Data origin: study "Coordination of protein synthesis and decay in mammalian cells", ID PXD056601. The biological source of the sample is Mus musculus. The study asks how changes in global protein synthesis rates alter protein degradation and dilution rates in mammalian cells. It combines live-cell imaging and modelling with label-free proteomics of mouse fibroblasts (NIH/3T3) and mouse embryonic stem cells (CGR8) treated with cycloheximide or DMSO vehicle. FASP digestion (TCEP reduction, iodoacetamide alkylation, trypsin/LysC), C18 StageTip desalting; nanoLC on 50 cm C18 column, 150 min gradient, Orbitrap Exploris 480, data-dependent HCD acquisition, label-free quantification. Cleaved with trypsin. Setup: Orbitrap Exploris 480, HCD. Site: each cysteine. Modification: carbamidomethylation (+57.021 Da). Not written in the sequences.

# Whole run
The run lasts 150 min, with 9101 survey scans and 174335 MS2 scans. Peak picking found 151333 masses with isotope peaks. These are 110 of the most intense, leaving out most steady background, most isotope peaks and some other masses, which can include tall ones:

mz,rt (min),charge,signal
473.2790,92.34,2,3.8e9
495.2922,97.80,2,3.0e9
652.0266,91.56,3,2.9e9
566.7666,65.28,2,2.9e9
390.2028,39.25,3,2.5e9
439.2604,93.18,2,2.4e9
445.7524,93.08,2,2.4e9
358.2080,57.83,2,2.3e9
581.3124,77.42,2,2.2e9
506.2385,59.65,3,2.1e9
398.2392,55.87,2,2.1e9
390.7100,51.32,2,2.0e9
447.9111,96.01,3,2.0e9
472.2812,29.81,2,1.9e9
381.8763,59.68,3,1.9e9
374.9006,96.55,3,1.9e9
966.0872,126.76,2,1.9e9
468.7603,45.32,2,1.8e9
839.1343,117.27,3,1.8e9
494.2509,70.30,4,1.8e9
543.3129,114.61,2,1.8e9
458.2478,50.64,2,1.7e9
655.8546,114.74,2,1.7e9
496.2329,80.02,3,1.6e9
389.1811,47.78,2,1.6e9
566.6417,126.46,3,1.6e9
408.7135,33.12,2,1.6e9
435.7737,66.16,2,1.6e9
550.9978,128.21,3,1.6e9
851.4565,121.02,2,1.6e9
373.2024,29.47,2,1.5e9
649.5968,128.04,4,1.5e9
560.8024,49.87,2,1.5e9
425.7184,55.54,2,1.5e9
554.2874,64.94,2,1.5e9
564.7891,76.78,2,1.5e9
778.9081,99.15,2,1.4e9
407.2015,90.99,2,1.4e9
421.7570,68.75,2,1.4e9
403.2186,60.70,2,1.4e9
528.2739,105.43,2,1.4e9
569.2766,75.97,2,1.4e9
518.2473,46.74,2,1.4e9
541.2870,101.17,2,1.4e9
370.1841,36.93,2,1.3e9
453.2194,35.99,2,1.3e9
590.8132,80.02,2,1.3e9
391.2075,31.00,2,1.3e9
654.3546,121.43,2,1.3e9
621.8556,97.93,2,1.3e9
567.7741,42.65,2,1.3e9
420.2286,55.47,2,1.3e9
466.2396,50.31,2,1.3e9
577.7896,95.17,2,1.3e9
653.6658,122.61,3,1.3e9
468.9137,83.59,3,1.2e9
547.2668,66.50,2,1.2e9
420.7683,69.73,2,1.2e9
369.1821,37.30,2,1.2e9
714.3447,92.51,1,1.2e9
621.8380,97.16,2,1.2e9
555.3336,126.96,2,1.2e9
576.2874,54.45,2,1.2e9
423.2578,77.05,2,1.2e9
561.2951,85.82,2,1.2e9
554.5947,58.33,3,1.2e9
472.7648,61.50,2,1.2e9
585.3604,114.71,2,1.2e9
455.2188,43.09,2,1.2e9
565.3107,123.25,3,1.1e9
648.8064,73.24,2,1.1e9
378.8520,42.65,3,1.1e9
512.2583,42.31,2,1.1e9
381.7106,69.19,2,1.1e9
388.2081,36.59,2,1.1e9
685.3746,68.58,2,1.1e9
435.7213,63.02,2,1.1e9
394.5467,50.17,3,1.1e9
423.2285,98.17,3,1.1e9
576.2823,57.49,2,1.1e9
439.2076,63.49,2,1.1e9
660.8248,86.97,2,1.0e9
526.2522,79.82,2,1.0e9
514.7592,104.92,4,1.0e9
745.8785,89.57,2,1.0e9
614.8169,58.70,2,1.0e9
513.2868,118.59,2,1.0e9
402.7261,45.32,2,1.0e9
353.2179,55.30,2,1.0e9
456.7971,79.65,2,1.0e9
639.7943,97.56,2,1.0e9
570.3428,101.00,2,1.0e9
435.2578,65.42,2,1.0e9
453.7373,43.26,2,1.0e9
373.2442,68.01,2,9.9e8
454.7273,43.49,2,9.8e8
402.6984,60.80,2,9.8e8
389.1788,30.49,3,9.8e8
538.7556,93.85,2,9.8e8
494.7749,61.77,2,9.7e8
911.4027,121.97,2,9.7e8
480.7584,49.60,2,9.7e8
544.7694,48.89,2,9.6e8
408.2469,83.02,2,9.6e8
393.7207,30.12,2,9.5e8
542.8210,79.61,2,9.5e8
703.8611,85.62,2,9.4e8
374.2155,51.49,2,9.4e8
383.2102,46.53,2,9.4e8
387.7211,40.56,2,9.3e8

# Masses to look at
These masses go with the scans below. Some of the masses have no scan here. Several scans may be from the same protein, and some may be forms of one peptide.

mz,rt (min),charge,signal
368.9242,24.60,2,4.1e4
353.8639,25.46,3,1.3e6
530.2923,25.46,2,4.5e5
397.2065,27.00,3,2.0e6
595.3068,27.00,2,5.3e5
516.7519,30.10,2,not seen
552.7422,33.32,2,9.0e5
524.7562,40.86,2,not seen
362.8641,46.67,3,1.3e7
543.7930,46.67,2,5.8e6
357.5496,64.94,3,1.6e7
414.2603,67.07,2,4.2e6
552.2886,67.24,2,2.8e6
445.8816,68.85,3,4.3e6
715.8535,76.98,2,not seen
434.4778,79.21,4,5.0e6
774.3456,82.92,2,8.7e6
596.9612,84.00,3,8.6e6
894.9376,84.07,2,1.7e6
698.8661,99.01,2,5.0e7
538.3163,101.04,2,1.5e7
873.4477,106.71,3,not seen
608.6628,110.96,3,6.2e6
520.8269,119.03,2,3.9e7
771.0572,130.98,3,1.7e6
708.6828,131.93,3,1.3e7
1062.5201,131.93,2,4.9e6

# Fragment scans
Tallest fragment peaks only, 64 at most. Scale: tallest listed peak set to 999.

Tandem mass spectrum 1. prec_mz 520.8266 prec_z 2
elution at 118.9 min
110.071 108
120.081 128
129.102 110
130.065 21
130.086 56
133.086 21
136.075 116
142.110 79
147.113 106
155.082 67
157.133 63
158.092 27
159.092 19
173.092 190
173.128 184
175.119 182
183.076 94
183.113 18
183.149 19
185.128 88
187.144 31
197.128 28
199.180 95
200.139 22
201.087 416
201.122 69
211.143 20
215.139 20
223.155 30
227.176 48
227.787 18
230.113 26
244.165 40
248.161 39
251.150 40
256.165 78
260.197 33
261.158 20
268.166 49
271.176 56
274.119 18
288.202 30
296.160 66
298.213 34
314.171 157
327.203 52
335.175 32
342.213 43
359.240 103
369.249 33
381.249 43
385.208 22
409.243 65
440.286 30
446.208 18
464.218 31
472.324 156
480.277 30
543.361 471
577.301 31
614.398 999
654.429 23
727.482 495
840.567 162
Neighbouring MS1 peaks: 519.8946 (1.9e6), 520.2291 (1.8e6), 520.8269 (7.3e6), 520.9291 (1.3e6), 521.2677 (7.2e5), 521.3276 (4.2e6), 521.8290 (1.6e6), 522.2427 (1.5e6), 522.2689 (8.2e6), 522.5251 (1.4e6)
Fragment ions: int AL-CO = 157.133, y1-NH3 = 158.092, a2 = 173.092, y1 = 175.119, b2-H2O = 183.076, int AL = 185.128, int LL-CO = 199.180, b2 = 201.087, int LL = 227.176, int LAA = 256.165, y2-NH3 = 271.176, y2 = 288.202, b3-H2O = 296.160, int ALL = 298.213, b3 = 314.171, int AALA = 327.203, y3-NH3 = 342.213, y3 = 359.240, int ALLA = 369.249, b4-H2O = 409.243, y4 = 472.324, b5-H2O = 480.277, y5 = 543.361, y6 = 614.398, y7 = 727.482, y8 = 840.567
Best hit: EALLAALALR
Estimated probability: 99%
Alternative assignments: none
From: Rho guanine nucleotide exchange factor 40 (Arhgef40, Q3UPH7)

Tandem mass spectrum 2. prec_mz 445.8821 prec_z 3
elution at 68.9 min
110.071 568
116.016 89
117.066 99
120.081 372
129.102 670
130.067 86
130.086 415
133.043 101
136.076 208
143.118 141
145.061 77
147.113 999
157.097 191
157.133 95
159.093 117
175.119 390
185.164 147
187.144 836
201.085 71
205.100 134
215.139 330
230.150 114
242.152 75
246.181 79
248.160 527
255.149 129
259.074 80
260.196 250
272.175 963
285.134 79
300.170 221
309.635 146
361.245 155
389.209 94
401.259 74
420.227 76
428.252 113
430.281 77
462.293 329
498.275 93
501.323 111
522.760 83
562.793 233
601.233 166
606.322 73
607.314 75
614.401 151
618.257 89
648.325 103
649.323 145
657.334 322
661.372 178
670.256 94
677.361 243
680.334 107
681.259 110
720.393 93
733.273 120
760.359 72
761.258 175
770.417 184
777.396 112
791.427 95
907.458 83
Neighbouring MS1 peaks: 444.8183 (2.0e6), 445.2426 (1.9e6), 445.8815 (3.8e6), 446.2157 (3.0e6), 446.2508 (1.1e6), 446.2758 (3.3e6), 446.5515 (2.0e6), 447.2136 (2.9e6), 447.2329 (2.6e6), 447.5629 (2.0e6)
Fragment ions: H immonium = 110.071, a2 = 117.066, F immonium = 120.081, y1-H2O = 129.102, y1-NH3 = 130.086, C(cam) immonium = 133.043, b2 = 145.061, y1 = 147.113, y2-H2O = 230.150, y2 = 248.160, y3 = 361.245, y4 = 462.293, y9^2 = 522.760, b6 = 601.233, a7 = 733.273, b7 = 761.258, y8 = 907.458
Best hit: SGFHGDCLTLTK
Estimated probability: 99%
Alternative assignments: none
From: Proteasome subunit beta type-1 (Psmb1, O09061)

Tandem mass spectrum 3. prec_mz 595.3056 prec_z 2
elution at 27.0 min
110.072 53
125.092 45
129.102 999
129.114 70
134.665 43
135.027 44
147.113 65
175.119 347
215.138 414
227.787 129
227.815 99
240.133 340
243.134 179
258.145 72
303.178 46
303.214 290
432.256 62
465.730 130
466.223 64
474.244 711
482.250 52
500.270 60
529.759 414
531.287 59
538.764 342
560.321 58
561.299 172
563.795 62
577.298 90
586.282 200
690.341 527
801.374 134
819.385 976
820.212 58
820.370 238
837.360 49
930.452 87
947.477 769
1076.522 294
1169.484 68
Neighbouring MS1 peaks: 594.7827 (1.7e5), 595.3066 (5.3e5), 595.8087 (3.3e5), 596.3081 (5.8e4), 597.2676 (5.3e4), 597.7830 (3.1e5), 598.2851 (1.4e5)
Fragment ions: R immonium = 129.114, y1 = 175.119, a2 = 215.138, int EK-H2O = 240.133, b2 = 243.134, int EK = 258.145, y2 = 303.214, y3 = 432.256, y7-NH3^2 = 465.730, y7^2 = 474.244, b4 = 500.270, y8-H2O^2 = 529.759, y8^2 = 538.764, y4 = 561.299, y5 = 690.341, y6-H2O = 801.374, y6 = 819.385, y7-NH3 = 930.452, y7 = 947.477, y8 = 1076.522
Best hit: IEKEEEEKR
Estimated probability: 99%
Alternative assignments: none
From: Golgi resident protein GCP60 (Acbd3, Q8BMP6)

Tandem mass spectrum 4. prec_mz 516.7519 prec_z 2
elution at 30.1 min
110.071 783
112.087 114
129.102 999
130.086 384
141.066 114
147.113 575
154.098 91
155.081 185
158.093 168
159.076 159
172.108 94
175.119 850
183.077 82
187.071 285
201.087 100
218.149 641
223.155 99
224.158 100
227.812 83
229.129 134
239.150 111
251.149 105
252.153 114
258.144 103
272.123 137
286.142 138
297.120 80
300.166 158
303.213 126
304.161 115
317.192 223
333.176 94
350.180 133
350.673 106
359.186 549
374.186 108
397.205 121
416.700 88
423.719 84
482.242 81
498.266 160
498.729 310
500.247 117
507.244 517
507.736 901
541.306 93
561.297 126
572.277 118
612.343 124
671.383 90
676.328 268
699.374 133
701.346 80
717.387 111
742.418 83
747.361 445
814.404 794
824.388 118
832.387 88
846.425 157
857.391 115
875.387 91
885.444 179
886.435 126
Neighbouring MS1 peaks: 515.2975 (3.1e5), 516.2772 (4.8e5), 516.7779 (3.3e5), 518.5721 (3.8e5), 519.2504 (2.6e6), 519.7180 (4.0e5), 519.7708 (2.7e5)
Fragment ions: R-NH3 immonium = 112.087, y1-NH3 = 158.093, a2 = 159.076, y1 = 175.119, b2 = 187.071, a3 = 258.144, b3 = 286.142, y2 = 303.213, y6^2 = 374.186, y7^2 = 423.719, y4 = 561.297, y5 = 676.328, y6 = 747.361, y7 = 846.425
Best hit: GEVADEEKR
Estimated probability: 99%
Alternative assignments: none
From: Polycomb complex protein BMI-1 (Bmi1, P25916)

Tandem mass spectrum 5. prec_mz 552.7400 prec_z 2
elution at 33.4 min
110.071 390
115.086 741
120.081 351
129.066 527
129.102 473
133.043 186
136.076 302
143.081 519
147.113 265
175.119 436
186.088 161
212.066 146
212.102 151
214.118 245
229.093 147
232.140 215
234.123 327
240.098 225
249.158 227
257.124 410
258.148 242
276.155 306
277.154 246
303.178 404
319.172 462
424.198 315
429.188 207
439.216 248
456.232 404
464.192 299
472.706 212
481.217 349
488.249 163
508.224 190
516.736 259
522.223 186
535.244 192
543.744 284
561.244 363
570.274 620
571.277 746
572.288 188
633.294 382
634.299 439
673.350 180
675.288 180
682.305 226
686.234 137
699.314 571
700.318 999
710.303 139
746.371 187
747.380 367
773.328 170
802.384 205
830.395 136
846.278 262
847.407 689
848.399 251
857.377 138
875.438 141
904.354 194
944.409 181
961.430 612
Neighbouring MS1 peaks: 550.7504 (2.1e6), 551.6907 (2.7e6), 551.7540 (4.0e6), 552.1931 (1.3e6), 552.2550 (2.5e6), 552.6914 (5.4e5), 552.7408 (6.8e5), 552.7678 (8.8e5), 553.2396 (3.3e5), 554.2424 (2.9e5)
Fragment ions: C(cam) immonium = 133.043, y1 = 175.119, y3 = 464.192, y4 = 561.244, y5 = 675.288, y7 = 904.354
Best hit: VTNDNPECR
Estimated probability: 90%
Alternative assignments: none
From: CCN family member 1 (Ccn1, P18406)
Probable co-eluting peptide: AANFENHSGR, charge 2, m/z 551.75; its peaks: b2 = 143.081, y2 = 232.140, b3 = 257.124, y3 = 319.172, y4 = 456.232, y5 = 570.274, y6 = 699.314

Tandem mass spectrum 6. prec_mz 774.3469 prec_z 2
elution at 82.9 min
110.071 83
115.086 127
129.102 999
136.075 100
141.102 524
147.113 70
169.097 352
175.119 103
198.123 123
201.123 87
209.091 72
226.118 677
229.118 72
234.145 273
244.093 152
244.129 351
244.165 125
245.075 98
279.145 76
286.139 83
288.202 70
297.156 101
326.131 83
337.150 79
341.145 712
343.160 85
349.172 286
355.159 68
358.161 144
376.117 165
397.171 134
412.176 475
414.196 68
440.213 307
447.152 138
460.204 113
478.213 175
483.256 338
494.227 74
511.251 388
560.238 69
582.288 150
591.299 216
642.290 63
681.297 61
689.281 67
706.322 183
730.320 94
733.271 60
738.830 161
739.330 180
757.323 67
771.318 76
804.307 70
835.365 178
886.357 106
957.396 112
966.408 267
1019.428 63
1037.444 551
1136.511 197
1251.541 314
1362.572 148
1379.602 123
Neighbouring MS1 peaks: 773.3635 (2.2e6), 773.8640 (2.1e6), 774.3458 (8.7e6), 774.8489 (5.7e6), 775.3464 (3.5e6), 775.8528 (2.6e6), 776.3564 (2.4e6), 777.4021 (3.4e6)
Fragment ions: a2 = 141.102, b2 = 169.097, int PQ-CO = 198.123, int DL-CO = 201.123, int PQ = 226.118, int DL = 229.118, y2 = 234.145, int QD = 244.093, int DK = 244.129, int ED = 245.075, b3-H2O = 279.145, int DVA = 286.139, b3 = 297.156, int PQD = 341.145, int QDV = 343.160, y3 = 349.172, int EDL = 358.161, int MED = 376.117, int QDVA = 414.196, int PQDV = 440.213, int AMED = 447.152, y4-H2O = 460.204, y4 = 478.213, a5 = 483.256, b5-NH3 = 494.227, b5 = 511.251, b6 = 582.288, y5 = 591.299, int PQDVAM = 642.290, y12-H2O^2 = 681.297, y6 = 706.322, y13-NH3^2 = 730.320, y13^2 = 738.830, y13^2 isotope = 739.330, y7 = 835.365, b9 = 957.396, y8 = 966.408, y9-H2O = 1019.428, y9 = 1037.444, y10 = 1136.511, y11 = 1251.541, y12-NH3 = 1362.572, y12 = 1379.602
Best hit: APQDVAMEDLEDKS
Estimated probability: 99%
Alternative assignments: none
From: Uncharacterized protein C11orf98 homolog (Q9D937)

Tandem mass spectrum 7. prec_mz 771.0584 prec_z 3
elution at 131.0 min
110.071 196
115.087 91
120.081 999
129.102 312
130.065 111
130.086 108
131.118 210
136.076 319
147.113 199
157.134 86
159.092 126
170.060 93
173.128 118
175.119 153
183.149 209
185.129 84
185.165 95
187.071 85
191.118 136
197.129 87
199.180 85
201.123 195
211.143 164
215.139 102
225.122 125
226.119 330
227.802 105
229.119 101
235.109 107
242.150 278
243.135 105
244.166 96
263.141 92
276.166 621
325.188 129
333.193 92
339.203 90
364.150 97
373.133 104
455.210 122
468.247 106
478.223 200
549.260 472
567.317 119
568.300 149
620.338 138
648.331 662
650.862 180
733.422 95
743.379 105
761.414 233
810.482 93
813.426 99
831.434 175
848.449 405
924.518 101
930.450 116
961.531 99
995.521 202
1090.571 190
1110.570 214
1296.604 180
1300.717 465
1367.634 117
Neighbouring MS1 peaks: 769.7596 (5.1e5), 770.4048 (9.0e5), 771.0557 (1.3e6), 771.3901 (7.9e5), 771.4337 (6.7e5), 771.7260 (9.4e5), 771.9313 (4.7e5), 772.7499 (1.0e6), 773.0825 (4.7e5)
Fragment ions: F immonium = 120.081, int LA-CO = 157.134, int TV-CO = 173.128, y1 = 175.119, int LA = 185.129, int GE = 187.071, a2 = 191.118, int TV = 201.123, int FS = 235.109, int IAG = 242.150, y2 = 276.166, int AGED = 373.133, y4 = 478.223, y5 = 549.260, y6 = 648.331, y7 = 761.414, b9-H2O = 813.426, b9 = 831.434, y8 = 848.449, y9 = 995.521, y12 = 1296.604, y13 = 1367.634
Best hit: AFNGGTVLAIAGEDFSIVASDTR
Estimated probability: 99%
Alternative assignments: none
From: Proteasome subunit beta type-1 (Psmb1, O09061)

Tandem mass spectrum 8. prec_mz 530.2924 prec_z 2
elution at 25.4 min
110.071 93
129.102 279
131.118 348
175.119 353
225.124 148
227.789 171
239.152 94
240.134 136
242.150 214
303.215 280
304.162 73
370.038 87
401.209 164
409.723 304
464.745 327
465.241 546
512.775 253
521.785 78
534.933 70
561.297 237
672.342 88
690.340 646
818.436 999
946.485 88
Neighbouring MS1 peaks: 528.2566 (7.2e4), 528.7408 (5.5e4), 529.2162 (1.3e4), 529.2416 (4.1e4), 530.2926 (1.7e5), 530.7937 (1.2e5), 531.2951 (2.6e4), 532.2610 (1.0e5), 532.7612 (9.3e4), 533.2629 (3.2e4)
Fragment ions: y1 = 175.119, b2-NH3 = 225.124, b2 = 242.150, y2 = 303.215, y6-NH3^2 = 401.209, y6^2 = 409.723, y7-H2O^2 = 464.745, y7-NH3^2 = 465.241, parent-NH3^2 = 521.785, y4 = 561.297, y5 = 690.340, y6 = 818.436, y7 = 946.485
Best hit: LQKEEEKR
Estimated probability: 99%
Alternative assignments: none
From: Golgi resident protein GCP60 (Acbd3, Q8BMP6)

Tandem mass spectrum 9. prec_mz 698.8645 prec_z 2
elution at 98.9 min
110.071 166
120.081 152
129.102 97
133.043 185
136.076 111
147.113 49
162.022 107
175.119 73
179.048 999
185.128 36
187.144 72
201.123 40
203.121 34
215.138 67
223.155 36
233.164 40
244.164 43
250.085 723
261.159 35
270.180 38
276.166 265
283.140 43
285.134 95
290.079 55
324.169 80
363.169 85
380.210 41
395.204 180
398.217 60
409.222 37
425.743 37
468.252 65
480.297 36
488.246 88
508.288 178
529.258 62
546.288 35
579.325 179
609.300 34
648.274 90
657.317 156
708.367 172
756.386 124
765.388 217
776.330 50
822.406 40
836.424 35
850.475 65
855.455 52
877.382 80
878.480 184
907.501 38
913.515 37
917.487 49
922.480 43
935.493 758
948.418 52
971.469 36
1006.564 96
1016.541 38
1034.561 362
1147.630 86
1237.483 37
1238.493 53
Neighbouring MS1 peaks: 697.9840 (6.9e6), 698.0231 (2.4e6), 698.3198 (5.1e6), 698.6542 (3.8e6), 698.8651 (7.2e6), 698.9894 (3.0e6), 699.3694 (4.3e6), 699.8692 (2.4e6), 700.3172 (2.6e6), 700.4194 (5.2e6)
Fragment ions: H immonium = 110.071, C(cam) immonium = 133.043, y1 = 179.048, int AL = 185.128, y2 = 250.085, int LGV = 270.180, b3 = 324.169, y3 = 363.169, b4 = 395.204, int SHAL = 409.222, b10^2 = 468.252, b5 = 508.288, b6 = 579.325, b7 = 708.367, b8 = 765.388, a9 = 850.475, b9 = 878.480, a10 = 907.501, b10-H2O = 917.487, b10 = 935.493, a11 = 1006.564, b11 = 1034.561
Best hit: VSHALAEGLGVIAC
Estimated probability: 99%
Alternative assignments: none
From: Triosephosphate isomerase (Tpi1, P17751)

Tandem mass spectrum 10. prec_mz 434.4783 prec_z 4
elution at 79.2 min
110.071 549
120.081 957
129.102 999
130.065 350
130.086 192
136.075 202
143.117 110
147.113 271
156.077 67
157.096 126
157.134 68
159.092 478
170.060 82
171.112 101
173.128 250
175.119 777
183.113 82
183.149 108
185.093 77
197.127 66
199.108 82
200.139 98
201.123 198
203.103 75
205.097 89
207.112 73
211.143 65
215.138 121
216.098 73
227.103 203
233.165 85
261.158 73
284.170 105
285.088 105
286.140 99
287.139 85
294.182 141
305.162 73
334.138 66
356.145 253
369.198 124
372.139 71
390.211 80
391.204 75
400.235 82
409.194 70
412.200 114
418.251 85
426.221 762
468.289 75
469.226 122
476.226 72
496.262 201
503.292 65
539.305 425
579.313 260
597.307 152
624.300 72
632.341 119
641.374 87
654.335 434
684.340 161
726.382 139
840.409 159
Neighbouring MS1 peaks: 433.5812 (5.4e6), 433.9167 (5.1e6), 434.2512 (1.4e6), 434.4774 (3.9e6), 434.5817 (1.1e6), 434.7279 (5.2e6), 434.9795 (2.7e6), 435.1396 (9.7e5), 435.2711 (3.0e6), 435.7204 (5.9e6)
Fragment ions: H immonium = 110.071, a2 = 143.117, W immonium = 159.092, b2 = 171.112, y1 = 175.119, int DLG = 286.140, int PEE = 356.145, y3 = 369.198, y4-NH3 = 409.194, y4 = 426.221, int PEEL = 469.226, y8-NH3^2 = 476.226, y5 = 539.305, y7 = 840.409
Best hit: VAKPEELQWDLGGHR
Estimated probability: 99%
Alternative assignments: none
From: Rho guanine nucleotide exchange factor 40 (Arhgef40, Q3UPH7)

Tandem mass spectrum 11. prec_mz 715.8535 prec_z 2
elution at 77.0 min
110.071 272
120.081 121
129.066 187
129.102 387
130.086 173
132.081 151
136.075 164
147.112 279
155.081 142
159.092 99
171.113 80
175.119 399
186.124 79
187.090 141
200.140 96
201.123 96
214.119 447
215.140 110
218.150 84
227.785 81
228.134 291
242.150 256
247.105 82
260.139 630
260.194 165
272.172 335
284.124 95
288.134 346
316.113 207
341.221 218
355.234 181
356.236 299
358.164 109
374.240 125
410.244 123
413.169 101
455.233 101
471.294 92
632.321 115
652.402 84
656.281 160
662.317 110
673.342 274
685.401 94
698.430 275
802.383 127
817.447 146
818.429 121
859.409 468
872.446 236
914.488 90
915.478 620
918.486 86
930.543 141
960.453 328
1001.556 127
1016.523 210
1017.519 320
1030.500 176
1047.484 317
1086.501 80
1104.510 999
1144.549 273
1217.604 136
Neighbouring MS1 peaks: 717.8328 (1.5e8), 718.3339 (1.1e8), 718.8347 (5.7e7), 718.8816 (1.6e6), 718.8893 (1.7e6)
Fragment ions: y1 = 175.119, a3 = 186.124, b3 = 214.119, y2 = 272.172, y6 = 673.342, y7 = 802.383, y8 = 859.409, y9 = 960.453, y10 = 1047.484, y11-H2O = 1086.501, y11 = 1104.510, y12 = 1217.604
Best hit: GGVLGSTGEGCALPR
Estimated probability: 99%
Alternative assignments: none
From: Cytoplasmic tRNA 2-thiolation protein 1 (Ctu1, Q99J10)

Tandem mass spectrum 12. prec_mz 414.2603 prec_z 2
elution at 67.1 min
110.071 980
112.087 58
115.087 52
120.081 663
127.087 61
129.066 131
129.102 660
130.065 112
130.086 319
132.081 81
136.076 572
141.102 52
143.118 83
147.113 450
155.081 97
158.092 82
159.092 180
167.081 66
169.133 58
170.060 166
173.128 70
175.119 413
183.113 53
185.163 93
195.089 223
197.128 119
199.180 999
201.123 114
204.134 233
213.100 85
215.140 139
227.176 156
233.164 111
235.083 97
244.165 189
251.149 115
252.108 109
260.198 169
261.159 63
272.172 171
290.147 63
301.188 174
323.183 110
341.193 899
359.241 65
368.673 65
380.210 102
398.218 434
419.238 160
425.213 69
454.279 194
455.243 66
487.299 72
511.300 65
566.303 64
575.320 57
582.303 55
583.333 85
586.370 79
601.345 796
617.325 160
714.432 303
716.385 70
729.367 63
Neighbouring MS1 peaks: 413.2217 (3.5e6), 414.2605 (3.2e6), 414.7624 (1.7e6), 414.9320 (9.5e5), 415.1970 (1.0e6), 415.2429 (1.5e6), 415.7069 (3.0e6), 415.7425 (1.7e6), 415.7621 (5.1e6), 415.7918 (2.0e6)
Fragment ions: H immonium = 110.071, F immonium = 120.081, y1-H2O = 129.102, y1-NH3 = 130.086, y1 = 147.113, int HG = 195.089, a2 = 199.180, y2 = 204.134, b2 = 227.176, int IF-CO = 233.164, int LH = 251.149, int IF = 261.159, y3-H2O = 323.183, y3 = 341.193, int FLH = 398.218, y4 = 454.279, int FLHG = 455.243, int IFLH = 511.300, y5 = 601.345, y6 = 714.432
Best hit: IIFLHGK
Estimated probability: 99%
Alternative assignments: none
From: m7GpppX diphosphatase (Dcps, Q9DAR7)

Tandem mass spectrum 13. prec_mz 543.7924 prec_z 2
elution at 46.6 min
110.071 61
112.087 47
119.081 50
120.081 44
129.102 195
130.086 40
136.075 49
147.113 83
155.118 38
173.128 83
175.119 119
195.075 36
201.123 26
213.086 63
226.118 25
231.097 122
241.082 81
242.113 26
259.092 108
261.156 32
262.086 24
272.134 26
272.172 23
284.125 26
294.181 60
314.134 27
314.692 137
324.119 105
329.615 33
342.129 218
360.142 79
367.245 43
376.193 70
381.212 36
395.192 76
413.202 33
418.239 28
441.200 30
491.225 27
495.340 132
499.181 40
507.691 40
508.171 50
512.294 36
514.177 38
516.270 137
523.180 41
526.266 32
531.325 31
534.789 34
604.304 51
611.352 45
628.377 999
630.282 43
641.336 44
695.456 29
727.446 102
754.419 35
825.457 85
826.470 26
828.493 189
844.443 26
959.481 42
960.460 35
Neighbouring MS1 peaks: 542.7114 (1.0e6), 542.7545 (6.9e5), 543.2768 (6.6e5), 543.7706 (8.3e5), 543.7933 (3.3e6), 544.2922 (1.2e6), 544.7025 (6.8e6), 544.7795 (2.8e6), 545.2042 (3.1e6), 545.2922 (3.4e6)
Fragment ions: R-NH3 immonium = 112.087, int TV-CO = 173.128, int TV = 201.123, a2 = 231.097, b2-H2O = 241.082, b2 = 259.092, y5^2 = 314.692, b3-H2O = 342.129, b3 = 360.142, int PLR = 367.245, y3 = 418.239, b4-H2O = 441.200, int PLRK = 495.340, y4 = 531.325, parent-H2O^2 = 534.789, y5-NH3 = 611.352, y5 = 628.377, y6 = 727.446, y7 = 828.493
Best hit: EETVPLRKD
Estimated probability: 99%
Alternative assignments: none
From: Proteasome subunit beta type-1 (Psmb1, O09061)
Probable co-eluting peptide: TCALEHVTR, charge 2, m/z 543.77; its peaks: y1 = 175.119, b2 = 262.086, y4 = 512.294, y5 = 641.336, y6 = 754.419, y7 = 825.457

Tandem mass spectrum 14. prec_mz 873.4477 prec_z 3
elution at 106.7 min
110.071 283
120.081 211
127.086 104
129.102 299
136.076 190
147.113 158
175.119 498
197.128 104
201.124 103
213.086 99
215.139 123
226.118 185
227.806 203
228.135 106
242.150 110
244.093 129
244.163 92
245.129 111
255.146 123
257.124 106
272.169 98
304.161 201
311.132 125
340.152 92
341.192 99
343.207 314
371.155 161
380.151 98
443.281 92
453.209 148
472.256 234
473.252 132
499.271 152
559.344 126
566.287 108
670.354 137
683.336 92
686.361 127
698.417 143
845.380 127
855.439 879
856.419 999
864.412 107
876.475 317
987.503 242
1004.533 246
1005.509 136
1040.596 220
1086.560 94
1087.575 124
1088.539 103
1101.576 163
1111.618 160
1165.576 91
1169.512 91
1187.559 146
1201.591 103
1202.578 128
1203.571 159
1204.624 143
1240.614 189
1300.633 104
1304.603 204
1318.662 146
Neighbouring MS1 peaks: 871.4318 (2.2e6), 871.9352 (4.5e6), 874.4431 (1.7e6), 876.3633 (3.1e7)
Fragment ions: F immonium = 120.081, y1-H2O = 129.102, y1 = 147.113, b2 = 201.124, y5 = 559.344, y8 = 876.475, y9-NH3 = 987.503, y9 = 1004.533, b11 = 1187.559, y11 = 1204.624, b12 = 1300.633, y12 = 1318.662
Best hit: LSGPQAFDKNEINSIQSTEGLLEK
Estimated probability: 90%
Alternative assignments: none
From: Mediator of RNA polymerase II transcription subunit 17 (Med17, Q8VCD5)

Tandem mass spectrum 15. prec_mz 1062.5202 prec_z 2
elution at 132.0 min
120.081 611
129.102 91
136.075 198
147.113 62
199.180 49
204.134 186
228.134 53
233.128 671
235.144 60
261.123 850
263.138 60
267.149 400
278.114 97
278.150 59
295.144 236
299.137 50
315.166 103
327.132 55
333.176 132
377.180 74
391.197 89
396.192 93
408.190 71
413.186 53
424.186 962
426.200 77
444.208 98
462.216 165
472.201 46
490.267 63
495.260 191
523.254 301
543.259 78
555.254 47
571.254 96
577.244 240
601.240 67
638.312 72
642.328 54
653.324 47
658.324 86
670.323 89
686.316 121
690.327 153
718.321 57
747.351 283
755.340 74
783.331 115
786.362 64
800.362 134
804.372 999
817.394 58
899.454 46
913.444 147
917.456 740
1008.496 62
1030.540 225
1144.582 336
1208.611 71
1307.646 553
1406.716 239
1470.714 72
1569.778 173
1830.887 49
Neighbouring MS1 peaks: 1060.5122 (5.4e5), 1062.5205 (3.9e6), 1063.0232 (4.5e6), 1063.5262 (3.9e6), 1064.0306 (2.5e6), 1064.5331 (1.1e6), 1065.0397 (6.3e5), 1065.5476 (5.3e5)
Fragment ions: F immonium = 120.081, y1-H2O = 129.102, Y immonium = 136.075, y1 = 147.113, y2 = 204.134, int NI = 228.134, int PY-CO = 233.128, int YV-CO = 235.144, int PY = 261.123, int YV = 263.138, a2 = 267.149, int YN = 278.114, b2 = 295.144, int YY-CO = 299.137, y3-H2O = 315.166, int YY = 327.132, y3 = 333.176, int VYN = 377.180, int YNI = 391.197, int FPY = 408.190, int PYY = 424.186, int YYV = 426.200, y4-H2O = 444.208, y4 = 462.216, int VYNI = 490.267, int PYYV = 523.254, b4 = 555.254, int FPYY = 571.254, y5 = 577.244, int PYYVY = 686.316, y6 = 690.327, b5 = 718.321, y7 = 747.351, y8-H2O = 786.362, int PYYVYN = 800.362, y8 = 804.372, b6 = 817.394, y9 = 917.456, y10 = 1030.540, y11 = 1144.582, y12 = 1307.646, y13 = 1406.716, y14 = 1569.778
Best hit: FFPYYVYNIIGGLDEEGK
Estimated probability: 99%
Alternative assignments: none
From: Proteasome subunit beta type-1 (Psmb1, O09061)

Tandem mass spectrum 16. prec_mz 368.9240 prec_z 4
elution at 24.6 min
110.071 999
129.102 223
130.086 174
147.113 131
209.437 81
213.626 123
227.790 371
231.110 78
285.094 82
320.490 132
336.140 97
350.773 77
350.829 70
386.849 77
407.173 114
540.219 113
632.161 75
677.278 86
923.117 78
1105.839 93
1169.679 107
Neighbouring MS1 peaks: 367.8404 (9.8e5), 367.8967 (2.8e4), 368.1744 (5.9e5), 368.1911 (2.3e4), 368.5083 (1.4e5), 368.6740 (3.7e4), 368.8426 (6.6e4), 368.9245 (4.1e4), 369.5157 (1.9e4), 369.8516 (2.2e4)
Fragment ions: none
Best hit: unassigned

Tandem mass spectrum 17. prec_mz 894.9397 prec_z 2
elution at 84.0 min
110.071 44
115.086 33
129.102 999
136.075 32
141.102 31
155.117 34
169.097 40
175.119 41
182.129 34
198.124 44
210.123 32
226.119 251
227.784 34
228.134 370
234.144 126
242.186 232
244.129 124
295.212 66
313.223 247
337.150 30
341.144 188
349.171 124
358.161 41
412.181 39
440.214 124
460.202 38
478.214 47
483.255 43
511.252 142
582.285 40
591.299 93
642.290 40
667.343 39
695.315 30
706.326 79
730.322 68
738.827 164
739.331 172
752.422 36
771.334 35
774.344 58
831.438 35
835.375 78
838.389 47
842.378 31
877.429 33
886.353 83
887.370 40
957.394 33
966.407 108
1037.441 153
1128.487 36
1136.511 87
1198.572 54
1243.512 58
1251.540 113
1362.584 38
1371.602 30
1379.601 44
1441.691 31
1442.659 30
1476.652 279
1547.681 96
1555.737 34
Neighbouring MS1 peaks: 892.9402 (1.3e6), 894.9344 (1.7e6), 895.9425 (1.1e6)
Compared with scan 6, the neutral mass is about 241.19 Da heavier. The peaks in common include that scan's y6, y7, y8, y9, y10, y11, y12 and y13^2. Moved by the same mass: that scan's b5 to 752.422 (b7 here), b9 to 1198.572 (b11 here).
Fragment ions: int AP-CO = 141.102, int AP = 169.097, int PQ-CO = 198.124, int PQ = 226.119, y2 = 234.144, b2 = 242.186, int DK = 244.129, b3-H2O = 295.212, b3 = 313.223, int PQD = 341.144, y3 = 349.171, int EDL = 358.161, int APQD = 412.181, int PQDV = 440.214, y4-H2O = 460.202, y4 = 478.214, int PQDVA = 511.252, y5 = 591.299, int PQDVAM = 642.290, y6 = 706.326, y13-NH3^2 = 730.322, y13^2 = 738.827, y13^2 isotope = 739.331, b7 = 752.422, y14^2 = 774.344, y7 = 835.375, y15^2 = 838.389, y8 = 966.407, y9 = 1037.441, y10 = 1136.511, b11 = 1198.572, y11 = 1251.540, y12-NH3 = 1362.584, y12 = 1379.601, y13 = 1476.652, y14 = 1547.681, b14 = 1555.737
Best hit: IKAPQDVAMEDLEDKS
Estimated probability: 99%
Alternative assignments: none
From: Uncharacterized protein C11orf98 homolog (Q9D937)

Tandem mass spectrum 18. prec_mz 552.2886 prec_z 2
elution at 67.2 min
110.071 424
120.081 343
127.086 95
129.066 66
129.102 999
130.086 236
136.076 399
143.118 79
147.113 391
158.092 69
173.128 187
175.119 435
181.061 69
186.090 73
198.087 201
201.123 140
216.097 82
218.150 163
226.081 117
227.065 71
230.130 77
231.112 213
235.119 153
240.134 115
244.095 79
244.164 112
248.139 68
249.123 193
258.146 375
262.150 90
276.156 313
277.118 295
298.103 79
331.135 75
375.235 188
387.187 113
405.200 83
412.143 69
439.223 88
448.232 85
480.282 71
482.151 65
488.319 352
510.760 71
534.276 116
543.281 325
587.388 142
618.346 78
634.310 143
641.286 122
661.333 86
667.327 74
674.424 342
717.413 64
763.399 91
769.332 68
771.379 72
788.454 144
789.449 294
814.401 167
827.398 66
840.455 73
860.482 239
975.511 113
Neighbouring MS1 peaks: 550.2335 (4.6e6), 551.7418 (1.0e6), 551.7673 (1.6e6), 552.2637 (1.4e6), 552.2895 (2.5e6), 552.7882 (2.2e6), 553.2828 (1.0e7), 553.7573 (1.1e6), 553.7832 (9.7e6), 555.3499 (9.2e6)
Fragment ions: y1-NH3 = 158.092, y1 = 175.119, a2 = 216.097, b2-H2O = 226.081, b2-NH3 = 227.065, b2 = 244.095, b3-NH3 = 298.103, y3 = 375.235, b4-H2O = 412.143, y4 = 488.319, parent-H2O^2 = 543.281, y5 = 587.388, y6 = 674.424, y7 = 789.449, y8 = 860.482, y9 = 975.511
Best hit: QDADSVITVR
Estimated probability: 99%
Alternative assignments: none
From: Golgi resident protein GCP60 (Acbd3, Q8BMP6)

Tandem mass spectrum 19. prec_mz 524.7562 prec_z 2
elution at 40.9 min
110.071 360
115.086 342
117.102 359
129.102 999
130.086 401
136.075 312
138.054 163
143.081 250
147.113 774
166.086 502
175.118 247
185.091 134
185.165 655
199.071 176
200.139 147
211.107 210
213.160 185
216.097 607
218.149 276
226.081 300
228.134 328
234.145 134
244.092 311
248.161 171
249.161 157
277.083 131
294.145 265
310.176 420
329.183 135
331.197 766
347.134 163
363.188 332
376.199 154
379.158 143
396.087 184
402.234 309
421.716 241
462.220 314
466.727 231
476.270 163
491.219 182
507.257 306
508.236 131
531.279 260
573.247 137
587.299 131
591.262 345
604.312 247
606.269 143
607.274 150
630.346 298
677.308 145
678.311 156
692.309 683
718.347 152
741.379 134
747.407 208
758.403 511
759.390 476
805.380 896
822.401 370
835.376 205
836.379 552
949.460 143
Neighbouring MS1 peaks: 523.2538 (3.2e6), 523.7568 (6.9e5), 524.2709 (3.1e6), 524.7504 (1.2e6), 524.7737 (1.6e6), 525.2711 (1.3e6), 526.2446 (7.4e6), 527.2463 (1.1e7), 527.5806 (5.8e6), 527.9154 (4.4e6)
Fragment ions: a2 = 115.086, y1-H2O = 129.102, y1-NH3 = 130.086, b2 = 143.081, y1 = 147.113, y2 = 234.145, y3 = 331.197, y4 = 402.234, y5 = 531.279, y6 = 630.346, y7-H2O = 741.379, y7 = 759.390
Best hit: AAM[+15.9949]EVEAPSK
Estimated probability: 90%
Alternative assignments: none
From: Uncharacterized protein C11orf98 homolog (Q9D937)
Probable co-eluting peptide: VLGTAGSEEGK, charge 2, m/z 524.27; its peaks: b2 = 213.160, y4 = 462.220, y6 = 606.269, y7 = 677.308, y9 = 835.376

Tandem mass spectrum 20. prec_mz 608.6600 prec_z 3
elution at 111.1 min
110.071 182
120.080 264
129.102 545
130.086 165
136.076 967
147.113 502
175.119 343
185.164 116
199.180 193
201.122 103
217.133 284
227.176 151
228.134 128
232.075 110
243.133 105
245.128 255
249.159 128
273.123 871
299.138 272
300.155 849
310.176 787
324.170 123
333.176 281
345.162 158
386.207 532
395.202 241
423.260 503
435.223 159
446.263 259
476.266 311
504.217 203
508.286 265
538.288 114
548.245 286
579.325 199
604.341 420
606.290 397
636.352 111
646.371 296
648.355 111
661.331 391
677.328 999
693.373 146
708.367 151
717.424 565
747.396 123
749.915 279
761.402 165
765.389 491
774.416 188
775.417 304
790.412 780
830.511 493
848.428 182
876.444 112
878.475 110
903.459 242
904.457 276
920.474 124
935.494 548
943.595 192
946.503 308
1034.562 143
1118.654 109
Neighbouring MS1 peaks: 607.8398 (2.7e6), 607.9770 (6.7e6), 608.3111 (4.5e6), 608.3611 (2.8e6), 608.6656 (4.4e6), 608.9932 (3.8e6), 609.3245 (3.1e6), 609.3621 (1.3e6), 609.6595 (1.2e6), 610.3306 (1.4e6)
Compared with scan 9, the neutral mass is about 427.24 Da heavier. Recurring here: scan 9's b4, b5, b6, b7, b8, b9, b10 and b11. Shifted by that mass: scan 9's y1 to 606.290 (y5 here), y2 to 677.328 (y6 here), y3 to 790.412 (y7 here).
Fragment ions: H immonium = 110.071, y1-H2O = 129.102, y1-NH3 = 130.086, y1 = 147.113, int GLG = 228.134, int EGL = 300.155, b3 = 324.170, y3 = 333.176, b4 = 395.202, y4 = 446.263, b5 = 508.286, b6 = 579.325, y5 = 606.290, y6 = 677.328, b7 = 708.367, b8 = 765.389, y7 = 790.412, b9 = 878.475, b10 = 935.494, y9 = 946.503, b11 = 1034.562
Best hit: VSHALAEGLGVIACIGEK
Estimated probability: 99%
Alternative assignments: none
From: Triosephosphate isomerase (Tpi1, P17751)
Probable co-eluting peptide: RFDEILEASDGIMVAR, charge 3, m/z 607.98; its peaks: y1 = 175.119, y4 = 476.266, b4 = 548.245, y6 = 646.371, b5 = 661.331, y7 = 761.402, b6 = 774.416, y8 = 848.428, b7 = 903.459

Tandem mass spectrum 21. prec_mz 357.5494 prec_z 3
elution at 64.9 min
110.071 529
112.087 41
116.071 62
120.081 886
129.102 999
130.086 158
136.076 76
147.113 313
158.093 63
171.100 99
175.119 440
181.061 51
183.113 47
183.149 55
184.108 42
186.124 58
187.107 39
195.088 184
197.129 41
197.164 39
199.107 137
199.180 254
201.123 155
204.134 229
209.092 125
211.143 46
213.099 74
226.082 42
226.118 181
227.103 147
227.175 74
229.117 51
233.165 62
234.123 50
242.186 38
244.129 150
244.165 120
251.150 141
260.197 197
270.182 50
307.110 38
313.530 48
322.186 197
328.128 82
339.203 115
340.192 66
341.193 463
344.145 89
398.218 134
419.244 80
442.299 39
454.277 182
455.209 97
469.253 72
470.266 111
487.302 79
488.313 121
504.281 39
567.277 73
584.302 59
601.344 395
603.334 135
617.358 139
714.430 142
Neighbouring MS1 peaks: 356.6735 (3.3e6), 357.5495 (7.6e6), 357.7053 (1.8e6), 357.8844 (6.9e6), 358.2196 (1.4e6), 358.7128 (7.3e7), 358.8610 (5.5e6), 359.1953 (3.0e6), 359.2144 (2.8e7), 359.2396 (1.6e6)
Relative to scan 12, the neutral mass is about 243.12 Da heavier. The peaks in common include scan 12's y1, y2, y3, y4, y5 and y6.
Fragment ions: H immonium = 110.071, F immonium = 120.081, y1-H2O = 129.102, y1-NH3 = 130.086, y1 = 147.113, y3^2 = 171.100, y2-H2O = 186.124, y2-NH3 = 187.107, int HG = 195.088, int II-CO = 199.180, y2 = 204.134, b2-H2O = 226.118, b2-NH3 = 227.103, int II = 227.175, int KI = 242.186, b2 = 244.129, int LH = 251.150, b3-H2O = 339.203, y3 = 341.193, int FLH = 398.218, y4 = 454.277, y5 = 601.344, y6 = 714.430
Best hit: DKIIFLHGK
Estimated probability: 99%
Alternative assignments: none
From: m7GpppX diphosphatase (Dcps, Q9DAR7)

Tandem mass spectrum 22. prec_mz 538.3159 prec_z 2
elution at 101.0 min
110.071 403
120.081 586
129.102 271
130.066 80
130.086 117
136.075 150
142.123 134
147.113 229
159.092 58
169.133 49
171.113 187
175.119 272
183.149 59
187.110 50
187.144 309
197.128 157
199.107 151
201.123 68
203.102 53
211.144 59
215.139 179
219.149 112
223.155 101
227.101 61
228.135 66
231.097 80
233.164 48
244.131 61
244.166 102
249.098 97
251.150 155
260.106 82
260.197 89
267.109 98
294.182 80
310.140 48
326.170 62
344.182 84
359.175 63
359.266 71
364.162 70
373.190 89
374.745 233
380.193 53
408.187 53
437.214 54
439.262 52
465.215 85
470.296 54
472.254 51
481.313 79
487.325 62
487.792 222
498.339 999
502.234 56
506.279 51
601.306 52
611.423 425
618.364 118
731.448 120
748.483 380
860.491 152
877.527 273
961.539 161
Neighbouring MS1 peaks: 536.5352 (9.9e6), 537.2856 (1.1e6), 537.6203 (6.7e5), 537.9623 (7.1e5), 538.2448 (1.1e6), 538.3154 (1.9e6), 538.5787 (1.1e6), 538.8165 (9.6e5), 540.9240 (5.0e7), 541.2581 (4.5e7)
Fragment ions: H immonium = 110.071, a2 = 171.113, y1 = 175.119, int LP-CO = 183.149, b2 = 199.107, int LP = 211.144, int HL-CO = 223.155, int PE = 227.101, int EH-H2O = 249.098, int HL = 251.150, int EH = 267.109, b3-H2O = 310.140, int PEH = 364.162, y6^2 = 374.745, int EHL = 380.193, y7^2 = 439.262, y4-NH3 = 481.313, y8^2 = 487.792, y4 = 498.339, y5 = 611.423, y6 = 748.483, y7-NH3 = 860.491, y7 = 877.527
Best hit: TPEHLPLLR
Estimated probability: 98%
Alternative assignments: none
From: m7GpppX diphosphatase (Dcps, Q9DAR7)
Probable co-eluting peptide: ITELMQVLK, charge 2, m/z 537.82; its peaks: y1 = 147.113, b2 = 215.139, y2 = 260.197, b3 = 344.182, y3 = 359.266, y4 = 487.325, y5 = 618.364, y6 = 731.448, y8 = 961.539

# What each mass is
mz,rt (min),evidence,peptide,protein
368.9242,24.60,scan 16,not assigned,-
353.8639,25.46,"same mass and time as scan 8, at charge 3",LQKEEEKR,Acbd3
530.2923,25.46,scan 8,LQKEEEKR,Acbd3
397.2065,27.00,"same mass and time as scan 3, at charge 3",IEKEEEEKR,Acbd3
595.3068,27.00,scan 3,IEKEEEEKR,Acbd3
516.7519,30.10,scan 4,GEVADEEKR,Bmi1
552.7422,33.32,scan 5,VTNDNPECR,Ccn1
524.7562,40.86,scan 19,AAM[+15.9949]EVEAPSK,Uncharacterized protein C11orf98 homolog (Q9D937)
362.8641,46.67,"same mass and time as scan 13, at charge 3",EETVPLRKD,Psmb1
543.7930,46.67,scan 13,EETVPLRKD,Psmb1
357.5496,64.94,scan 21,DKIIFLHGK,Dcps
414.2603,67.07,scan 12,IIFLHGK,Dcps
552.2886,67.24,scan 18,QDADSVITVR,Acbd3
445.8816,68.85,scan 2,SGFHGDCLTLTK,Psmb1
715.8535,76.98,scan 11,GGVLGSTGEGCALPR,Ctu1
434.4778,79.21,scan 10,VAKPEELQWDLGGHR,Arhgef40
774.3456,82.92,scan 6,APQDVAMEDLEDKS,Uncharacterized protein C11orf98 homolog (Q9D937)
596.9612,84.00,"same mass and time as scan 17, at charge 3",IKAPQDVAMEDLEDKS,Uncharacterized protein C11orf98 homolog (Q9D937)
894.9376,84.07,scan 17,IKAPQDVAMEDLEDKS,Uncharacterized protein C11orf98 homolog (Q9D937)
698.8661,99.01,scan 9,VSHALAEGLGVIAC,Tpi1
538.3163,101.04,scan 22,TPEHLPLLR,Dcps
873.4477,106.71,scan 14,LSGPQAFDKNEINSIQSTEGLLEK,Med17
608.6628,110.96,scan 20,VSHALAEGLGVIACIGEK,Tpi1
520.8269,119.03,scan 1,EALLAALALR,Arhgef40
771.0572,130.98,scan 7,AFNGGTVLAIAGEDFSIVASDTR,Psmb1
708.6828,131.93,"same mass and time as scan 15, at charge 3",FFPYYVYNIIGGLDEEGK,Psmb1
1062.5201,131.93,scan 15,FFPYYVYNIIGGLDEEGK,Psmb1

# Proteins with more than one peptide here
- Scans 1 and 10: 2 peptides of Rho guanine nucleotide exchange factor 40 (Arhgef40, Q3UPH7). These scans cover residues 650-664 and 898-907 of its 1517 residues.
- Scans 2, 7, 13 and 15: 4 peptides of Proteasome subunit beta type-1 (Psmb1, O09061). These scans cover residues 33-55, 82-93, 128-145 and 232-240 of its 240 residues.
- Scans 3, 8 and 18: 3 peptides of Golgi resident protein GCP60 (Acbd3, Q8BMP6). These scans cover residues 178-186, 204-211 and 386-395 of its 525 residues.
- Scans 6, 17 and 19: 3 peptides of Uncharacterized protein C11orf98 homolog (Q9D937). These scans cover residues 84-93 and 108-123 of its 123 residues.
- Scans 9 and 20: 2 peptides of Triosephosphate isomerase (Tpi1, P17751). These scans cover residues 114-131 of its 249 residues.
- Scans 12, 21 and 22: 3 peptides of m7GpppX diphosphatase (Dcps, Q9DAR7). These scans cover residues 58-66 and 233-241 of its 338 residues.